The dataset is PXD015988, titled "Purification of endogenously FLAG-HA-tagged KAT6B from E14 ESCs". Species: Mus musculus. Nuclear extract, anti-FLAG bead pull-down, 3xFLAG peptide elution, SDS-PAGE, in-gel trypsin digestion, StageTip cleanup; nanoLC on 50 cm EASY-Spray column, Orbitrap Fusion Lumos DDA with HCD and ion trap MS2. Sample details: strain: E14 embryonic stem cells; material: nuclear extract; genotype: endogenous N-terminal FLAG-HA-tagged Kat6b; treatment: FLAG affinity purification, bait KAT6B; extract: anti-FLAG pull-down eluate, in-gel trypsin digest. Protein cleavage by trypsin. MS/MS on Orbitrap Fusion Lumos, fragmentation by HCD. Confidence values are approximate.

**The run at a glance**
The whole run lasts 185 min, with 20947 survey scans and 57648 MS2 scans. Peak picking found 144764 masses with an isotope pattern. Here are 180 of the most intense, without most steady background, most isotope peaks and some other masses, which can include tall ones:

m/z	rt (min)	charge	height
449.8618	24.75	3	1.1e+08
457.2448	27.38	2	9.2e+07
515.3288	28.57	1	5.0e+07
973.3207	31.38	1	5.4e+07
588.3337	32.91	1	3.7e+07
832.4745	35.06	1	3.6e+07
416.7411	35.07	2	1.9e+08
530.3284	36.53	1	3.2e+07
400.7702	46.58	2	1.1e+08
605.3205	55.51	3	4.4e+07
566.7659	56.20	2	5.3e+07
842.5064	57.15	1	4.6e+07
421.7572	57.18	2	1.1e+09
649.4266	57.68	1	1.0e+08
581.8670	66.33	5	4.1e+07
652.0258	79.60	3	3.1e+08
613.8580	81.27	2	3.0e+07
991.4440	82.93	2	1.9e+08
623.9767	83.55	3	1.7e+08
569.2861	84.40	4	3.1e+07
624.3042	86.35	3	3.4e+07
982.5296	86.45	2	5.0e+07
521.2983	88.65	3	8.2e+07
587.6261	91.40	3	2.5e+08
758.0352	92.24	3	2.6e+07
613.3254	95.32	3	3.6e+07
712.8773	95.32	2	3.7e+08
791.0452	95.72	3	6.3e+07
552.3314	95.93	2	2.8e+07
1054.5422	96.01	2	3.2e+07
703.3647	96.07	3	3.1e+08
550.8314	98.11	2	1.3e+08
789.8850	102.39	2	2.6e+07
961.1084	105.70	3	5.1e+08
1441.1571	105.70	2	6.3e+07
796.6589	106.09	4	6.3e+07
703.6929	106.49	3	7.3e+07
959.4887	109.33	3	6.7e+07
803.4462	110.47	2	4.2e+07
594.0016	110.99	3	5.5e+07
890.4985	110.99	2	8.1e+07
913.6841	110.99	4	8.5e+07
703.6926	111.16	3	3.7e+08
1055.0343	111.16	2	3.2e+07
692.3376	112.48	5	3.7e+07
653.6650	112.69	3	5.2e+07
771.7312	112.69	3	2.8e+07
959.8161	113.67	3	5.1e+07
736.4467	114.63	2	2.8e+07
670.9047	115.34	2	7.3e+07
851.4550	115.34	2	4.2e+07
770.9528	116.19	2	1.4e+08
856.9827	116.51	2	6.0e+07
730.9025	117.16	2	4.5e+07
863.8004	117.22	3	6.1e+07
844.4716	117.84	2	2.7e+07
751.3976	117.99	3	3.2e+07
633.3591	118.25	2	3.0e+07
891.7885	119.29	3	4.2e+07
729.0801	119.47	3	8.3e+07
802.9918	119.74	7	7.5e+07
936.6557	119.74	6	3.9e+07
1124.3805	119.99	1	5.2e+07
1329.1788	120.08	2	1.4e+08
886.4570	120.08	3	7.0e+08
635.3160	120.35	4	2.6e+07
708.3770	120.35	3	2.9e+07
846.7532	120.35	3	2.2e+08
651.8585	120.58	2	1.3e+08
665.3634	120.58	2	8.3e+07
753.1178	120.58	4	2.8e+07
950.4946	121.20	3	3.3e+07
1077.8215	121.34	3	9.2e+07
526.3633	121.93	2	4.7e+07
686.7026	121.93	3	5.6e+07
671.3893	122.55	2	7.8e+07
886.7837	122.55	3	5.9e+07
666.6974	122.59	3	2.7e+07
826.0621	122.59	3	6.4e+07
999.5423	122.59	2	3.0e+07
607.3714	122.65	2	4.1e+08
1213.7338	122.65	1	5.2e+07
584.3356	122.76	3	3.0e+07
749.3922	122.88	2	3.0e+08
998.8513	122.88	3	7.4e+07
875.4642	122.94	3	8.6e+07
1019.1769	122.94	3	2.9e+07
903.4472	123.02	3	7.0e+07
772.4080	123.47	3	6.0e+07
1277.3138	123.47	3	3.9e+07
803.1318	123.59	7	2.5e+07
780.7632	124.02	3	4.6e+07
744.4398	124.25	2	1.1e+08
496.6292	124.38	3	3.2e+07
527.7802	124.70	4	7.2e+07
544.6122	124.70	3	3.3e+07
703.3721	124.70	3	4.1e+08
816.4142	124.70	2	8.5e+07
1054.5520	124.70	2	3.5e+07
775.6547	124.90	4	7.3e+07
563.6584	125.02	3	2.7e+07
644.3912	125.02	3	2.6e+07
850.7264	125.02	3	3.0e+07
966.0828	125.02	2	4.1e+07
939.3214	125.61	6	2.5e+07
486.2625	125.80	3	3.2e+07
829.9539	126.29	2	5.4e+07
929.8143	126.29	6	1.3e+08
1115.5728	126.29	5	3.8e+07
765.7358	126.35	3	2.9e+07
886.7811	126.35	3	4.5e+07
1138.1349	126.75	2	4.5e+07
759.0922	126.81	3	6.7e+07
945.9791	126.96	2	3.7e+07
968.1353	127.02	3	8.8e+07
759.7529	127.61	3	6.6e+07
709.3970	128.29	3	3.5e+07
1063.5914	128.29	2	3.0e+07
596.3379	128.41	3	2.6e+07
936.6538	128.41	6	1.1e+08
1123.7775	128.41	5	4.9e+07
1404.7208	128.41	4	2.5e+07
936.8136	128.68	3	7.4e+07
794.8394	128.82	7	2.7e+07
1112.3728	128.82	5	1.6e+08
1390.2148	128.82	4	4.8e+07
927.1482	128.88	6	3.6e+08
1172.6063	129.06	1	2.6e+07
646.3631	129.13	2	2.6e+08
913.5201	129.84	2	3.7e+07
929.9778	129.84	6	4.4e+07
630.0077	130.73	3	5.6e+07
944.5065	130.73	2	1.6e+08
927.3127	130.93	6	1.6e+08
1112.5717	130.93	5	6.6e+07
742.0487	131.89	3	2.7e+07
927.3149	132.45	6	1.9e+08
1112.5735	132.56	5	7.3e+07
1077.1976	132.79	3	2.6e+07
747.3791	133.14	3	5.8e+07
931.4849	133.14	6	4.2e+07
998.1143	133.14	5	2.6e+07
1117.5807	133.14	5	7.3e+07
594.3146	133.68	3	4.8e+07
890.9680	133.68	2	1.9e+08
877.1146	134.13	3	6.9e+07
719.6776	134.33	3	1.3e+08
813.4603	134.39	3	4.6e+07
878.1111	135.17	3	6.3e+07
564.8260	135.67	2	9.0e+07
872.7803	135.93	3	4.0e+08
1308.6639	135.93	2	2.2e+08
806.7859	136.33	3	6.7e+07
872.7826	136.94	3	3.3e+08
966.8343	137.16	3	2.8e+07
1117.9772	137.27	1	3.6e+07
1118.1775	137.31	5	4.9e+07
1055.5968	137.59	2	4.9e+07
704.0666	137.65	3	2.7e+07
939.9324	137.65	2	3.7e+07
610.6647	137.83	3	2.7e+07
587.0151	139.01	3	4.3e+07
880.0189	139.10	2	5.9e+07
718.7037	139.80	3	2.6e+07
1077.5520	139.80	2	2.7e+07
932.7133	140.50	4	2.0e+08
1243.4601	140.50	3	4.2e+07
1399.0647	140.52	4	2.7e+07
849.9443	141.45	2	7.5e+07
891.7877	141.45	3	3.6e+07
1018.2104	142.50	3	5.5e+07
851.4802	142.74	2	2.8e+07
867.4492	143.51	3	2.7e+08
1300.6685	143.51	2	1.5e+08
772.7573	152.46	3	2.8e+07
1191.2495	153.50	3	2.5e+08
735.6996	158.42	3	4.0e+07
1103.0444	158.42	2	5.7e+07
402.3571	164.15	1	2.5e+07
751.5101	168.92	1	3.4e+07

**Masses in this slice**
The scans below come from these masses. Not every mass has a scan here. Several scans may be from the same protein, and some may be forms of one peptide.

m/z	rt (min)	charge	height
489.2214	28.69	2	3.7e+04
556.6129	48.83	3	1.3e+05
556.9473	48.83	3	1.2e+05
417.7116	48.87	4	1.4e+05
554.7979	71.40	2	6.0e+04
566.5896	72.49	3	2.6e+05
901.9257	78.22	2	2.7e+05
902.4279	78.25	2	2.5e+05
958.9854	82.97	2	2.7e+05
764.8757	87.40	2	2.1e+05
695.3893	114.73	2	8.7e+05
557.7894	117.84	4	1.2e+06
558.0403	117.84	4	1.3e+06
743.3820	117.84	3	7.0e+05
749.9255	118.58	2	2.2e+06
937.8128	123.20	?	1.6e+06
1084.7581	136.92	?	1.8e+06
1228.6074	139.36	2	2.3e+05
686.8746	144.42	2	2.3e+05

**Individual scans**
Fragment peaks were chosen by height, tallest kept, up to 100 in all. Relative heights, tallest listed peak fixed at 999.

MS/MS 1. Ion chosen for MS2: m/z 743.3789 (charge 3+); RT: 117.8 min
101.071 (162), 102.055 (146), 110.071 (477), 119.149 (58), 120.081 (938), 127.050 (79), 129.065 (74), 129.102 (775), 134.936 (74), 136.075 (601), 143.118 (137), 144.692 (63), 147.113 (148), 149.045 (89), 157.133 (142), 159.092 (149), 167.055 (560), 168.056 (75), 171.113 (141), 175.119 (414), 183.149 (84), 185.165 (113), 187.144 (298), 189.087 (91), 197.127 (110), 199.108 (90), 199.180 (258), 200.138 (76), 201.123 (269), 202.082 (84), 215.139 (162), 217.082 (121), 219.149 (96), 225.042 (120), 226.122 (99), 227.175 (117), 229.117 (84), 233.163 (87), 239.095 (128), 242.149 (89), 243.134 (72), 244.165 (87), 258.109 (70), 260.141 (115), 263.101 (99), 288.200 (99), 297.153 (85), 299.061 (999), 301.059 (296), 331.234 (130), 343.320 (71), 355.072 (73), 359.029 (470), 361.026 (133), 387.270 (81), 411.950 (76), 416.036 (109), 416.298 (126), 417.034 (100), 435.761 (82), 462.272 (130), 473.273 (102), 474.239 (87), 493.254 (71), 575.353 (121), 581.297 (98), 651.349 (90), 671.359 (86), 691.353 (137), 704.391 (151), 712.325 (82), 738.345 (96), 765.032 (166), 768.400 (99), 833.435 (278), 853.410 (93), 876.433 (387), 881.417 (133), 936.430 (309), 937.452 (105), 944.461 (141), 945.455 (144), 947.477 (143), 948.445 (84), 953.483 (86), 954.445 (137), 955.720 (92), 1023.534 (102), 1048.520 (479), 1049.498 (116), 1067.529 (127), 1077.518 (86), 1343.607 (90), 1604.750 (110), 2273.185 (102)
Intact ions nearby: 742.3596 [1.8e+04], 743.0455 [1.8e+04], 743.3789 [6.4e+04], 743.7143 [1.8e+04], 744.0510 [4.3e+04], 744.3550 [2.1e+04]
Match: TDFKDFVTLLTANAC[Carbamidomethyl]DIRK
Confidence: 90%
Source protein: ATPase family AAA domain-containing protein 5 (Atad5, Q4QY64)
Peaks accounted for: [(120.081, "imm F"), (129.102, "y1-H2O+"), (147.113, "y1+"), (189.087, "a2+"), (200.138, "y3-NH3++"), (217.082, "b2+"), (416.298, "y3+"), (474.239, "y8++"), (581.297, "y10++"), (671.359, "y17+++"), (691.353, "y5+"), (853.410, "b7+"), (876.433, "y7+"), (936.430, "b8-H2O+"), (947.477, "y8+"), (954.445, "b8+"), (1048.520, "y9+"), (1067.529, "b9+")]

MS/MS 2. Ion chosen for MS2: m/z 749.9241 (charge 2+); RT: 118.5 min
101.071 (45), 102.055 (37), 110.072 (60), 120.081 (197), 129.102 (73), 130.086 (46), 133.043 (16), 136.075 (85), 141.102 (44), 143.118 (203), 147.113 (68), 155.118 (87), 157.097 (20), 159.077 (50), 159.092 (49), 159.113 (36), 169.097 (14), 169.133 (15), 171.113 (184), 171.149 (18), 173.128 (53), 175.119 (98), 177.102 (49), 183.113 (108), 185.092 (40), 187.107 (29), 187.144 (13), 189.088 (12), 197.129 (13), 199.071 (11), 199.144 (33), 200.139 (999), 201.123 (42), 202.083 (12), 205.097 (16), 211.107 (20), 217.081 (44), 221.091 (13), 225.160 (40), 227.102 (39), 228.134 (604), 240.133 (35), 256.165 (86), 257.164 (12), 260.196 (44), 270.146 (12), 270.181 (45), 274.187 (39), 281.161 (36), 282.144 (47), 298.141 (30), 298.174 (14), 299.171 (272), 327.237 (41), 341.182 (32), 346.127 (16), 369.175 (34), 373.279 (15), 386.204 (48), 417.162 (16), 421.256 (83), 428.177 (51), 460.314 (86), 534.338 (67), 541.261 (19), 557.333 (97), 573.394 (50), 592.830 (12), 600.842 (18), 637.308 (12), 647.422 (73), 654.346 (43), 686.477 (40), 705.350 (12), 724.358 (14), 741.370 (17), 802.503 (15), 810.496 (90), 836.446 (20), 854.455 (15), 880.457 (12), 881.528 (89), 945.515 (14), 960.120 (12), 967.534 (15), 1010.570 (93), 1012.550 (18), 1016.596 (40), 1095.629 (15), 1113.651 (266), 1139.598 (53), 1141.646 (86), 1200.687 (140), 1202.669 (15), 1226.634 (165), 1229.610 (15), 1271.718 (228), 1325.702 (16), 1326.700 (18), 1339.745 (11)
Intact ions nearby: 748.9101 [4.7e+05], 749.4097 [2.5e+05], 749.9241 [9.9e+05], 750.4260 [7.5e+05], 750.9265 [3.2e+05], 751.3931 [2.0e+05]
Match: NIASPSQDLLSLLK
Confidence: 99%
Source protein: ATPase family AAA domain-containing protein 5 (Atad5, Q4QY64)
Peaks accounted for: [(101.071, "imm Q"), (129.102, "y1-H2O+"), (130.086, "y1-NH3+"), (147.113, "y1+"), (157.097, "int SP-CO"), (159.077, "int AS"), (173.128, "int LS-CO"), (183.113, "int LS-H2O"), (185.092, "int SP"), (200.139, "a2+"), (201.123, "int LS"), (211.107, "b2-NH3+"), (228.134, "b2+"), (260.196, "y2+"), (281.161, "b3-H2O+"), (282.144, "b3-NH3+"), (299.171, "b3+"), (369.175, "b4-NH3+"), (373.279, "y3+"), (386.204, "b4+"), (428.177, "int PSQD"), (460.314, "y4+"), (541.261, "int PSQDL"), (557.333, "y10++"), (573.394, "y5+"), (600.842, "y11++"), (654.346, "int PSQDLL"), (686.477, "y6+"), (1016.596, "y9+"), (1095.629, "y10-H2O+"), (1113.651, "y10+"), (1200.687, "y11+"), (1271.718, "y12+")]

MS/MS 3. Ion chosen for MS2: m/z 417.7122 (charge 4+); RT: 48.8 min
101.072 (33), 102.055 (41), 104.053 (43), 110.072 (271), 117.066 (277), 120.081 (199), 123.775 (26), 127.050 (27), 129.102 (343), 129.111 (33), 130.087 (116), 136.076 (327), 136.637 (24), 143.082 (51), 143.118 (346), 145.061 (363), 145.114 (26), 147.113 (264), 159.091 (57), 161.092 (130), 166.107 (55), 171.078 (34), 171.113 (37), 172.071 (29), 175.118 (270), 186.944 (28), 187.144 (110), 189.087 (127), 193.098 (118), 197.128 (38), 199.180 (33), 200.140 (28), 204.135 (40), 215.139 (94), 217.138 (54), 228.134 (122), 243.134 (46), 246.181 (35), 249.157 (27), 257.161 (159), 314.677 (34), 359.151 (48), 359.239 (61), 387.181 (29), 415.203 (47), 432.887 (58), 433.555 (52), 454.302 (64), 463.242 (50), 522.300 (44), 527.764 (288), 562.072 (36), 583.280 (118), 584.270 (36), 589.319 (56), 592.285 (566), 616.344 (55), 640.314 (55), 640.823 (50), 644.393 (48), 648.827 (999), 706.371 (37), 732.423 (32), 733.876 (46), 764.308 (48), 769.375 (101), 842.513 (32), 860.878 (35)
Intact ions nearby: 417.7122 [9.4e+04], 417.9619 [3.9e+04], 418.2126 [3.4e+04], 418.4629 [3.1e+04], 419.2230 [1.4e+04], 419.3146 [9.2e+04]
Match: SGGGILEERPLSHC[Carbamidomethyl]R
Confidence: 99%
Source protein: ATPase family AAA domain-containing protein 5 (Atad5, Q4QY64)
Peaks accounted for: [(102.055, "imm E"), (110.072, "imm H"), (117.066, "a2+"), (127.050, "b2-H2O+"), (143.118, "int GI-CO"), (145.061, "b2+"), (171.113, "int GI"), (172.071, "int GGG"), (175.118, "y1+"), (215.139, "int LE-CO"), (228.134, "int GGI"), (243.134, "int LE"), (432.887, "y10+++"), (463.242, "y7++"), (527.764, "y8++"), (583.280, "y9-H2O++"), (592.285, "y9++"), (640.314, "y10-NH3++"), (648.827, "y10++"), (733.876, "y12++"), (769.375, "y6+")]

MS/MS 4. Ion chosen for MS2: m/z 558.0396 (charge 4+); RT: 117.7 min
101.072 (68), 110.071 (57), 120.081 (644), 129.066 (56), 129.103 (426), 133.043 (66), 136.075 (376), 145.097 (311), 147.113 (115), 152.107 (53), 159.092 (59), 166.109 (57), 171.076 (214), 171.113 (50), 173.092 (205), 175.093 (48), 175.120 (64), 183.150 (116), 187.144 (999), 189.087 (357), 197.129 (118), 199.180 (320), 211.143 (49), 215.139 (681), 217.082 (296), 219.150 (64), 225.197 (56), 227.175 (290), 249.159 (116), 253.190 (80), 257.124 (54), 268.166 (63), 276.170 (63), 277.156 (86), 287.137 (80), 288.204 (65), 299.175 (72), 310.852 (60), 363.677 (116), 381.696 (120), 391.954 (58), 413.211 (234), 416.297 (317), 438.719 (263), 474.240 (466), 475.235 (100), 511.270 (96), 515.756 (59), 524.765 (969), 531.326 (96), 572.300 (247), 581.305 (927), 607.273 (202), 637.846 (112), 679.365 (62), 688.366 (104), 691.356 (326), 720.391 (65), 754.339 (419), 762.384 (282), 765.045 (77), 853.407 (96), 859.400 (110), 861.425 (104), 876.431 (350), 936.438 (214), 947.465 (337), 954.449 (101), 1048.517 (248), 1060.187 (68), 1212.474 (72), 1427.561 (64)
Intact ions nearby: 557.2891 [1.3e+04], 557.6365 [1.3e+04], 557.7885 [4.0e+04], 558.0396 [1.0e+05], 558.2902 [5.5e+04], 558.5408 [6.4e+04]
Match: TDFKDFVTLLTANAC[Carbamidomethyl]DIRK at M+1
Confidence: 99%
Source protein: ATPase family AAA domain-containing protein 5 (Atad5, Q4QY64)
Peaks accounted for: [(120.081, "imm F"), (129.103, "y1-H2O+"), (133.043, "imm C(cam)"), (145.097, "int TA-CO"), (147.113, "y1+"), (173.092, "int TA"), (187.144, "int TL-CO"), (189.087, "a2+"), (197.129, "int TL-H2O"), (199.180, "int LL-CO"), (215.139, "int TL"), (217.082, "b2+"), (227.175, "int LL"), (257.124, "int ANA"), (276.170, "int FK"), (287.137, "int TAN"), (381.696, "y6++"), (416.297, "y3+"), (438.719, "y7++"), (474.240, "y8++"), (515.756, "y9-H2O++"), (524.765, "y9++"), (531.326, "y4+"), (572.300, "y10-H2O++"), (581.305, "y10++"), (607.273, "b5+"), (637.846, "y11++"), (679.365, "y12-H2O++"), (688.366, "y12++"), (691.356, "y5+"), (754.339, "b6+"), (762.384, "y6+"), (853.407, "b7+"), (859.400, "y7-NH3+"), (876.431, "y7+"), (936.438, "b8-H2O+"), (947.465, "y8+"), (954.449, "b8+"), (1048.517, "y9+")]

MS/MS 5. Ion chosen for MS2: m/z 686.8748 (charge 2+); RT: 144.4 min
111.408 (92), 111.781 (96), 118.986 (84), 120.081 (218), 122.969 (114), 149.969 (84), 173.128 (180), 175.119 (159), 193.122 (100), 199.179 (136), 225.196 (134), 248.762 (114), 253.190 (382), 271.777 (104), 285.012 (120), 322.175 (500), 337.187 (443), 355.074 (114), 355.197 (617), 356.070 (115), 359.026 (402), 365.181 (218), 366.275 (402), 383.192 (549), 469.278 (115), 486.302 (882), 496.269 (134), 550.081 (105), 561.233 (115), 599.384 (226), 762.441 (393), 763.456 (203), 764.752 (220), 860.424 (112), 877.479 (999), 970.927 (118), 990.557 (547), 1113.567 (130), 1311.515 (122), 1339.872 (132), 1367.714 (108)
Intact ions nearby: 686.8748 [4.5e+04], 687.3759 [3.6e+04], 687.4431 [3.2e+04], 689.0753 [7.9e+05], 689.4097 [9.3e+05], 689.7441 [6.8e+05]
Match: [Gln->pyro-Glu]-QASIIDYLPTLR
Confidence: 99%
Source protein: ATPase family AAA domain-containing protein 5 (Atad5, Q4QY64)
Peaks accounted for: [(175.119, "y1+"), (355.197, "a4+"), (365.181, "b4-H2O+"), (383.192, "b4+"), (469.278, "y4-NH3+"), (486.302, "y4+"), (496.269, "b5+"), (599.384, "y5+"), (762.441, "y6+"), (877.479, "y7+"), (990.557, "y8+")]

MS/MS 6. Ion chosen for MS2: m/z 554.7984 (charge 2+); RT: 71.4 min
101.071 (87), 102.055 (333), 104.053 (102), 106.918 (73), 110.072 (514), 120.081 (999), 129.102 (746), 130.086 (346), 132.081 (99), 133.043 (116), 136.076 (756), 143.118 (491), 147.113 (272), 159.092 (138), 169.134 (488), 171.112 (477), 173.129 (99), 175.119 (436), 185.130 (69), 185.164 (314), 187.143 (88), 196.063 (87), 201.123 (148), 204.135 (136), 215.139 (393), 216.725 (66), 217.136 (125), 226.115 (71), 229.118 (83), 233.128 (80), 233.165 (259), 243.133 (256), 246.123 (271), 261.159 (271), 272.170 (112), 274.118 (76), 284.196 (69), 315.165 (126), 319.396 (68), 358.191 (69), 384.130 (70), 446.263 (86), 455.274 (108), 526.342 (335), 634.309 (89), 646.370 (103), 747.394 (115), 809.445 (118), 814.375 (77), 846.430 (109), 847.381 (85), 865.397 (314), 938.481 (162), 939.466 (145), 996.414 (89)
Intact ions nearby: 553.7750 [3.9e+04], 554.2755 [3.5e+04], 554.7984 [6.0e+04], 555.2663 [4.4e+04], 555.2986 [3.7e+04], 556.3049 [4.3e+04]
Match: VAEYSILEGK
Confidence: 99%
Source protein: Centrosomal protein of 120 kDa (Cep120, Q7TSG1)
Peaks accounted for: [(102.055, "imm E"), (129.102, "y1-H2O+"), (130.086, "y1-NH3+"), (136.076, "imm Y"), (143.118, "a2+"), (147.113, "y1+"), (171.112, "b2+"), (204.135, "y2+"), (315.165, "y3-H2O+"), (446.263, "y4+"), (646.370, "y6+"), (809.445, "y7+"), (938.481, "y8+")]

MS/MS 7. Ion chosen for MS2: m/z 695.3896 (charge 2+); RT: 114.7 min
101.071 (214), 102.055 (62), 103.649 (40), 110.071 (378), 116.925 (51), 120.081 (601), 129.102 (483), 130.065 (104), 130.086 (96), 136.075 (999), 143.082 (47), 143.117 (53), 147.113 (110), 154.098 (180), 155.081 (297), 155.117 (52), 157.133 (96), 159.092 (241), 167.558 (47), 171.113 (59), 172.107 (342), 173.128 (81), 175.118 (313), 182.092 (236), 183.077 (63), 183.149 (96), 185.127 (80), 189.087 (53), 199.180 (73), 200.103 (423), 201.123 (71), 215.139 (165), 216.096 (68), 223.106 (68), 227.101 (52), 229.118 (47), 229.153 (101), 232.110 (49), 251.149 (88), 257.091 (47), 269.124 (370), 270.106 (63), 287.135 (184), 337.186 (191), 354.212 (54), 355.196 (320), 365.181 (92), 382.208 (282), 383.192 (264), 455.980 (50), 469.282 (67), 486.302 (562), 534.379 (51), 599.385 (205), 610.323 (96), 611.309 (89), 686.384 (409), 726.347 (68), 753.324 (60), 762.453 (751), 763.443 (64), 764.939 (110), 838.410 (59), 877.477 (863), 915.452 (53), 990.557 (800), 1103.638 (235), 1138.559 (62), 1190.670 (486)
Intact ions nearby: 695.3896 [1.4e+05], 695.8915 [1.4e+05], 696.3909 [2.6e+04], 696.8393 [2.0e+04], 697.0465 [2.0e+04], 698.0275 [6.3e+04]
Relative to scan 5, this peptide measures about 17.03 Da heavier. The peaks in common include scan 5's y1+, y4+, y5+, y6+, y7+ and y8+.
Match: QASIIDYLPTLR
Confidence: 99%
Source protein: ATPase family AAA domain-containing protein 5 (Atad5, Q4QY64)
Peaks accounted for: [(101.071, "a1+"), (136.075, "imm Y"), (172.107, "a2+"), (173.128, "int SI-CO"), (175.118, "y1+"), (182.092, "b2-H2O+"), (183.077, "b2-NH3+"), (200.103, "b2+"), (201.123, "int SI"), (215.139, "int TL"), (229.118, "int ID"), (269.124, "b3-H2O+"), (270.106, "b3-NH3+"), (287.135, "b3+"), (382.208, "b4-H2O+"), (383.192, "b4-NH3+"), (469.282, "y4-NH3+"), (486.302, "y4+"), (599.385, "y5+"), (610.323, "b6-H2O+"), (611.309, "b6-NH3+"), (686.384, "parent-H2O++"), (762.453, "y6+"), (877.477, "y7+"), (990.557, "y8+"), (1103.638, "y9+"), (1190.670, "y10+")]

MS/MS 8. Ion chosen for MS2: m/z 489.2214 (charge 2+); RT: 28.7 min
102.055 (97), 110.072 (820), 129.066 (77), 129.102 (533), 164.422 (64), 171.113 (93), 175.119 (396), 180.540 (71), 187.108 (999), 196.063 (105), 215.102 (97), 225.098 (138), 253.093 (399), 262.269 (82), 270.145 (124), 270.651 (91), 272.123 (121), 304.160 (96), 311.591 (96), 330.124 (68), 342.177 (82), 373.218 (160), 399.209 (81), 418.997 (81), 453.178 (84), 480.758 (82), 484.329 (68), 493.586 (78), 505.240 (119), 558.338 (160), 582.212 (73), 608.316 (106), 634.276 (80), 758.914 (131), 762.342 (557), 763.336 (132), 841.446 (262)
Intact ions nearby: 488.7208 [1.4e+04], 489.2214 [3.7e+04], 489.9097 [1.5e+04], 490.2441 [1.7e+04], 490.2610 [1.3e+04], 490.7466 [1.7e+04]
Match: DVGAEESNR at M+1
Confidence: 98%
Source protein: ATPase family AAA domain-containing protein 5 (Atad5, Q4QY64)
Peaks accounted for: [(102.055, "imm E"), (175.119, "y1+"), (187.108, "a2+"), (215.102, "b2+"), (272.123, "b3+"), (505.240, "y4+"), (634.276, "y5+"), (762.342, "y7+")]

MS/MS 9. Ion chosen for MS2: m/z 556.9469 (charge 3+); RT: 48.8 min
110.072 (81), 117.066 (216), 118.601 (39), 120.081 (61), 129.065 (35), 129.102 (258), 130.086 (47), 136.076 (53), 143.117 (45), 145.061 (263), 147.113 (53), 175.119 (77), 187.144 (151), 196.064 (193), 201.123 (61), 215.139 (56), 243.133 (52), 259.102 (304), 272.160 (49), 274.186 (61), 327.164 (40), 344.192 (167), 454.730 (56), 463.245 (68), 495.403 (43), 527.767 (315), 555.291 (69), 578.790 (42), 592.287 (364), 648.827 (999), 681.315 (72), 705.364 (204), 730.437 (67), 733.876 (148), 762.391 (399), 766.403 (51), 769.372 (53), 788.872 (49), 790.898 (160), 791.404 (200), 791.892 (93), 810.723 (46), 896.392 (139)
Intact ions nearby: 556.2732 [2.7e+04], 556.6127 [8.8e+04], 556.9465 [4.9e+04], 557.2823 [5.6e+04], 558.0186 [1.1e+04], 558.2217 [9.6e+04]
Match: SGGGILEERPLSHC[Carbamidomethyl]R at M+1
Confidence: 99%
Source protein: ATPase family AAA domain-containing protein 5 (Atad5, Q4QY64)
Peaks accounted for: [(110.072, "imm H"), (117.066, "a2+"), (145.061, "b2+"), (175.119, "y1+"), (201.123, "int LS"), (215.139, "int LE-CO"), (243.133, "int LE"), (259.102, "b4+"), (454.730, "y7-NH3++"), (463.245, "y7++"), (527.767, "y8++"), (555.291, "b11++"), (592.287, "y9++"), (648.827, "y10++"), (705.364, "y11++"), (733.876, "y12++"), (762.391, "y13++"), (769.372, "y6+"), (790.898, "y14++"), (791.404, "y14++ isotope")]

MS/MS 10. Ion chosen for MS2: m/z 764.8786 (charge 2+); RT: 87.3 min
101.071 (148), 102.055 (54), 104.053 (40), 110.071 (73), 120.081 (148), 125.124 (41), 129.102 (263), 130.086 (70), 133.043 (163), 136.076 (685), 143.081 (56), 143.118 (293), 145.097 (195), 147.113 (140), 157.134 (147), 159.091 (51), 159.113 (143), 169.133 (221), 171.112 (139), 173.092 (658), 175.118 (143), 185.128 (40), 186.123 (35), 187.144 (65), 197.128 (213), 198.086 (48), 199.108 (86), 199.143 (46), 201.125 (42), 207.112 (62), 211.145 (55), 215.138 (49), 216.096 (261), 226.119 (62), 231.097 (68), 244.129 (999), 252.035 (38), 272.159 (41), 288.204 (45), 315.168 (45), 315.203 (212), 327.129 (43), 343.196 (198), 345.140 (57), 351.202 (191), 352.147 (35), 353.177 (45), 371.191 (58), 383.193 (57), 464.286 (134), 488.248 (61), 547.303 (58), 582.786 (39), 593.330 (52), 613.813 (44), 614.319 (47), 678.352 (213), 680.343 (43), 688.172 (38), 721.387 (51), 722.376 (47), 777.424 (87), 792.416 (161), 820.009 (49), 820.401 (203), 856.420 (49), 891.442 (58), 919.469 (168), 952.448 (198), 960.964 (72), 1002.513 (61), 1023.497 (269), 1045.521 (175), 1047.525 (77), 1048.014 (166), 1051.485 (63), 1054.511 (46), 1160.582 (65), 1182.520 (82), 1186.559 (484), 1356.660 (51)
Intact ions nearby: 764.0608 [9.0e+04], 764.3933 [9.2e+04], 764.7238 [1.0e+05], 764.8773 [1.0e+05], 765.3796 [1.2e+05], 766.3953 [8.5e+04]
Match: TAAVYAC[Carbamidomethyl]AQELGFK
Confidence: 99%
Source protein: ATPase family AAA domain-containing protein 5 (Atad5, Q4QY64)
Peaks accounted for: [(101.071, "imm Q"), (102.055, "imm E"), (120.081, "imm F"), (129.102, "y1-H2O+"), (130.086, "y1-NH3+"), (133.043, "imm C(cam)"), (136.076, "imm Y"), (143.081, "int AA"), (143.118, "int AV-CO"), (145.097, "a2+"), (147.113, "y1+"), (171.112, "int AV"), (173.092, "b2+"), (226.119, "b3-H2O+"), (244.129, "b3+"), (315.203, "a4+"), (343.196, "b4+"), (351.202, "y3+"), (371.191, "int QEL"), (464.286, "y4+"), (488.248, "b5-H2O+"), (593.330, "y5+"), (721.387, "y6+"), (792.416, "y7+"), (952.448, "y8+"), (1023.497, "y9+"), (1186.559, "y10+"), (1356.660, "y12+")]

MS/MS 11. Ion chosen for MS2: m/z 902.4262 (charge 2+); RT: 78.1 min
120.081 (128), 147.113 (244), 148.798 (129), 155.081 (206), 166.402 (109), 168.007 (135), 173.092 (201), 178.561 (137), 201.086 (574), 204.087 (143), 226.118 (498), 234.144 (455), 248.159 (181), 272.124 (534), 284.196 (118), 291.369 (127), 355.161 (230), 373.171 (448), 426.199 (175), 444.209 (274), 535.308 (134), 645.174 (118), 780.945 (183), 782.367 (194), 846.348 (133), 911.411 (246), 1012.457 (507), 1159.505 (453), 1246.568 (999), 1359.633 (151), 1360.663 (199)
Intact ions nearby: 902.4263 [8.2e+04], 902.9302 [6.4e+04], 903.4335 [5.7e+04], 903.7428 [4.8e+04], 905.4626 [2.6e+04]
Match: ATAEALSFTEC[Carbamidomethyl]SSTISK at M+1
Confidence: 99%
Source protein: ATPase family AAA domain-containing protein 5 (Atad5, Q4QY64)
Peaks accounted for: [(120.081, "imm F"), (147.113, "y1+"), (155.081, "b2-H2O+"), (173.092, "b2+"), (201.086, "int AE"), (226.118, "b3-H2O+"), (234.144, "y2+"), (272.124, "int AEA"), (355.161, "b4-H2O+"), (373.171, "b4+"), (426.199, "b5-H2O+"), (444.209, "b5+"), (535.308, "y5+"), (782.367, "y7+"), (911.411, "y8+"), (1012.457, "y9+"), (1246.568, "y11+"), (1359.633, "y12+")]

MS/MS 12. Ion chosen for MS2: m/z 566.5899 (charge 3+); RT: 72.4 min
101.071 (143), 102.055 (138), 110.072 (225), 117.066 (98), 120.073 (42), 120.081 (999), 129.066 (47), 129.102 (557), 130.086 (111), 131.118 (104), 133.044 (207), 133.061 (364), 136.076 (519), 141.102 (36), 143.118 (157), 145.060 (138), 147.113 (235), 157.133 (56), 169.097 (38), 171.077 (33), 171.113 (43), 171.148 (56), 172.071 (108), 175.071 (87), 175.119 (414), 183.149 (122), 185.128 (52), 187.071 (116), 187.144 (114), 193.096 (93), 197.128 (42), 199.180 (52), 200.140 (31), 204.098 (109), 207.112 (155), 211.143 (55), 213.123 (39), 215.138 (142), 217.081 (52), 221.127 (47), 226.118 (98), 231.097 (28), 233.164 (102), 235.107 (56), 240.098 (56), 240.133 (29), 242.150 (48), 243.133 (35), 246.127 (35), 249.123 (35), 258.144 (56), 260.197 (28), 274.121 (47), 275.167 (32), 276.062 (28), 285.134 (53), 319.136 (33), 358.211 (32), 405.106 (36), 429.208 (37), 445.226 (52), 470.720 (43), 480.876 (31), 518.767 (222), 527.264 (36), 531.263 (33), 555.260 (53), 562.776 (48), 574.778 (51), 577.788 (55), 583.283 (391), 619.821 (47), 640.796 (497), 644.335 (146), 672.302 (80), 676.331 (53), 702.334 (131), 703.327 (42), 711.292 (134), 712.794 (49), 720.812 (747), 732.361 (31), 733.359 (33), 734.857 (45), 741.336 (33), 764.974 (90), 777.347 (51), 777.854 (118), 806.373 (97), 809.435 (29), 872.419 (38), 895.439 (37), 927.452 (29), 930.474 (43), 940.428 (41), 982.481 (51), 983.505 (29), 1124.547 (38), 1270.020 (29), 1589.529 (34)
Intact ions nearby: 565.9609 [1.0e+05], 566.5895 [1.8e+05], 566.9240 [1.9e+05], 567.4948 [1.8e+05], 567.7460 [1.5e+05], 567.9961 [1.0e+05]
Match: SGLC[Carbamidomethyl]DEFSLENRDR
Confidence: 99%
Source protein: ATPase family AAA domain-containing protein 5 (Atad5, Q4QY64)
Peaks accounted for: [(102.055, "imm E"), (117.066, "a2+"), (120.081, "imm F"), (133.044, "imm C(cam)"), (145.060, "b2+"), (175.119, "y1+"), (240.133, "b3-H2O+"), (258.144, "b3+"), (405.106, "int C[Carbamidomethyl]DE"), (445.226, "y7++"), (480.876, "y11+++"), (518.767, "y8++"), (583.283, "y9++"), (640.796, "y10++"), (672.302, "y5-NH3+"), (720.812, "y11++"), (777.347, "y12++"), (872.419, "y7-NH3+")]

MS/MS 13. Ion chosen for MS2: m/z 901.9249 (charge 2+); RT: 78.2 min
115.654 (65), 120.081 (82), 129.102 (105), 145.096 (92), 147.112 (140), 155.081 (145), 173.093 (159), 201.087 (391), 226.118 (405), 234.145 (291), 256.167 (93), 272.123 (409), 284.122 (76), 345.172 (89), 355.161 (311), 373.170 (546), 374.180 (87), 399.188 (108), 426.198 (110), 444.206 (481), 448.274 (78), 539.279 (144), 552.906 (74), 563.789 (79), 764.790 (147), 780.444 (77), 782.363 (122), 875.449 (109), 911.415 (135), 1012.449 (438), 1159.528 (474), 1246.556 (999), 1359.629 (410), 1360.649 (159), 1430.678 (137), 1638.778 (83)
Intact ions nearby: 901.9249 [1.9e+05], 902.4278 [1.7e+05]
Match: ATAEALSFTEC[Carbamidomethyl]SSTISK
Confidence: 99%
Source protein: ATPase family AAA domain-containing protein 5 (Atad5, Q4QY64)
Peaks accounted for: [(120.081, "imm F"), (129.102, "y1-H2O+"), (145.096, "a2+"), (147.112, "y1+"), (155.081, "b2-H2O+"), (173.093, "b2+"), (201.087, "int AE"), (226.118, "b3-H2O+"), (234.145, "y2+"), (272.123, "int AEA"), (355.161, "b4-H2O+"), (373.170, "b4+"), (426.198, "b5-H2O+"), (444.206, "b5+"), (448.274, "y4+"), (539.279, "b6-H2O+"), (782.363, "y7+"), (911.415, "y8+"), (1012.449, "y9+"), (1159.528, "y10+"), (1246.556, "y11+"), (1359.629, "y12+"), (1430.678, "y13+")]

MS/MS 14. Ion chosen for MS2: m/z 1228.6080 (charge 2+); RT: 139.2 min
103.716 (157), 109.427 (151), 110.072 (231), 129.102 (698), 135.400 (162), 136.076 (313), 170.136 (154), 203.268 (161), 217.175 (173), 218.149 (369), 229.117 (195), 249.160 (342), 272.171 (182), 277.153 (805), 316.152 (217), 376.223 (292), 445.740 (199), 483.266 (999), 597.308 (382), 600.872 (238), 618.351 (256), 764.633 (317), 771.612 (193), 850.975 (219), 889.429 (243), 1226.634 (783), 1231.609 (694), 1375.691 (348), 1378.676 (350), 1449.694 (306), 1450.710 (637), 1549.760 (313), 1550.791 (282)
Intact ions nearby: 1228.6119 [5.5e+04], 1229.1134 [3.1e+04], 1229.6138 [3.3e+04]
Match: VTDLSEYVVAFGEFSTLNPNPR at M+1
Confidence: 90%
Source protein: ATPase family AAA domain-containing protein 5 (Atad5, Q4QY64)
Peaks accounted for: [(136.076, "imm Y"), (272.171, "y2+"), (316.152, "b3+"), (483.266, "y4+"), (597.308, "y5+"), (889.429, "b8-H2O+"), (1231.609, "y11+"), (1378.676, "y12+"), (1449.694, "y13+"), (1450.710, "y13+ isotope")]

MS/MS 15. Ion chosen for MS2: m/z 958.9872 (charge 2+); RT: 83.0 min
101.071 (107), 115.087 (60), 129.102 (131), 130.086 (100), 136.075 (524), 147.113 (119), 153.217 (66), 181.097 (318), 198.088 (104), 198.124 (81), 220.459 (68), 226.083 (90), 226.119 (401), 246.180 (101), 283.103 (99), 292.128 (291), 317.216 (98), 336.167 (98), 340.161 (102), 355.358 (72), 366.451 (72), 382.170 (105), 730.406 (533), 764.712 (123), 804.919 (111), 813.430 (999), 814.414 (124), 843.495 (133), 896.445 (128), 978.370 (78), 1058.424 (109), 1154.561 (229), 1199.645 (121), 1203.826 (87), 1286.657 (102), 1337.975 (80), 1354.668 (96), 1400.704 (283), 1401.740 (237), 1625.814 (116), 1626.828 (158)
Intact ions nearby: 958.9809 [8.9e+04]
Match: YQPQNSNELIGNELAVK
Confidence: 90%
Source protein: ATPase family AAA domain-containing protein 5 (Atad5, Q4QY64)
Peaks accounted for: [(101.071, "imm Q"), (129.102, "y1-H2O+"), (130.086, "y1-NH3+"), (136.075, "imm Y"), (147.113, "y1+"), (198.124, "int QP-CO"), (226.119, "int QP"), (246.180, "y2+"), (292.128, "b2+"), (317.216, "y3+"), (340.161, "int PQN"), (730.406, "y7+"), (804.919, "y15-NH3++"), (813.430, "y15++"), (843.495, "y8+"), (1199.645, "y11+")]

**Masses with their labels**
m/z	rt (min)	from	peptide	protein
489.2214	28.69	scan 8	DVGAEESNR at M+1	Atad5
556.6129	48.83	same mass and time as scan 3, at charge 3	SGGGILEERPLSHC[Carbamidomethyl]R	Atad5
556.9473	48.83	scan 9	SGGGILEERPLSHC[Carbamidomethyl]R at M+1	Atad5
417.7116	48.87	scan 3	SGGGILEERPLSHC[Carbamidomethyl]R	Atad5
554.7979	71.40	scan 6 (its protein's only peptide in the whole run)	VAEYSILEGK	Cep120 (rests on one peptide)
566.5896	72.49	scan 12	SGLC[Carbamidomethyl]DEFSLENRDR	Atad5
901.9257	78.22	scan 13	ATAEALSFTEC[Carbamidomethyl]SSTISK	Atad5
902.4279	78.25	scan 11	ATAEALSFTEC[Carbamidomethyl]SSTISK at M+1	Atad5
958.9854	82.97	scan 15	YQPQNSNELIGNELAVK	Atad5
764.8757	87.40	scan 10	TAAVYAC[Carbamidomethyl]AQELGFK	Atad5
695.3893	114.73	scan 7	QASIIDYLPTLR	Atad5
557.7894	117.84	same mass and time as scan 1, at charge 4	TDFKDFVTLLTANAC[Carbamidomethyl]DIRK	Atad5
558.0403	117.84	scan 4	TDFKDFVTLLTANAC[Carbamidomethyl]DIRK at M+1	Atad5
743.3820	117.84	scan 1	TDFKDFVTLLTANAC[Carbamidomethyl]DIRK	Atad5
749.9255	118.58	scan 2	NIASPSQDLLSLLK	Atad5
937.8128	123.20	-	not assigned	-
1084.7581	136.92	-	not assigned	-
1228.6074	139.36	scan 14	VTDLSEYVVAFGEFSTLNPNPR at M+1	Atad5
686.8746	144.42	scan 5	[Gln->pyro-Glu]-QASIIDYLPTLR	Atad5

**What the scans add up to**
- Scans 1, 2, 3, 4, 5, 7, 8, 9, 10, 11, 12, 13, 14 and 15: 10 peptides of ATPase family AAA domain-containing protein 5 (Atad5, Q4QY64). These scans cover residues 887-908, 1043-1059, 1126-1139, 1275-1283, 1365-1383, 1394-1408, 1454-1467, 1668-1681, 1692-1708 and 1773-1784 of its 1826 residues.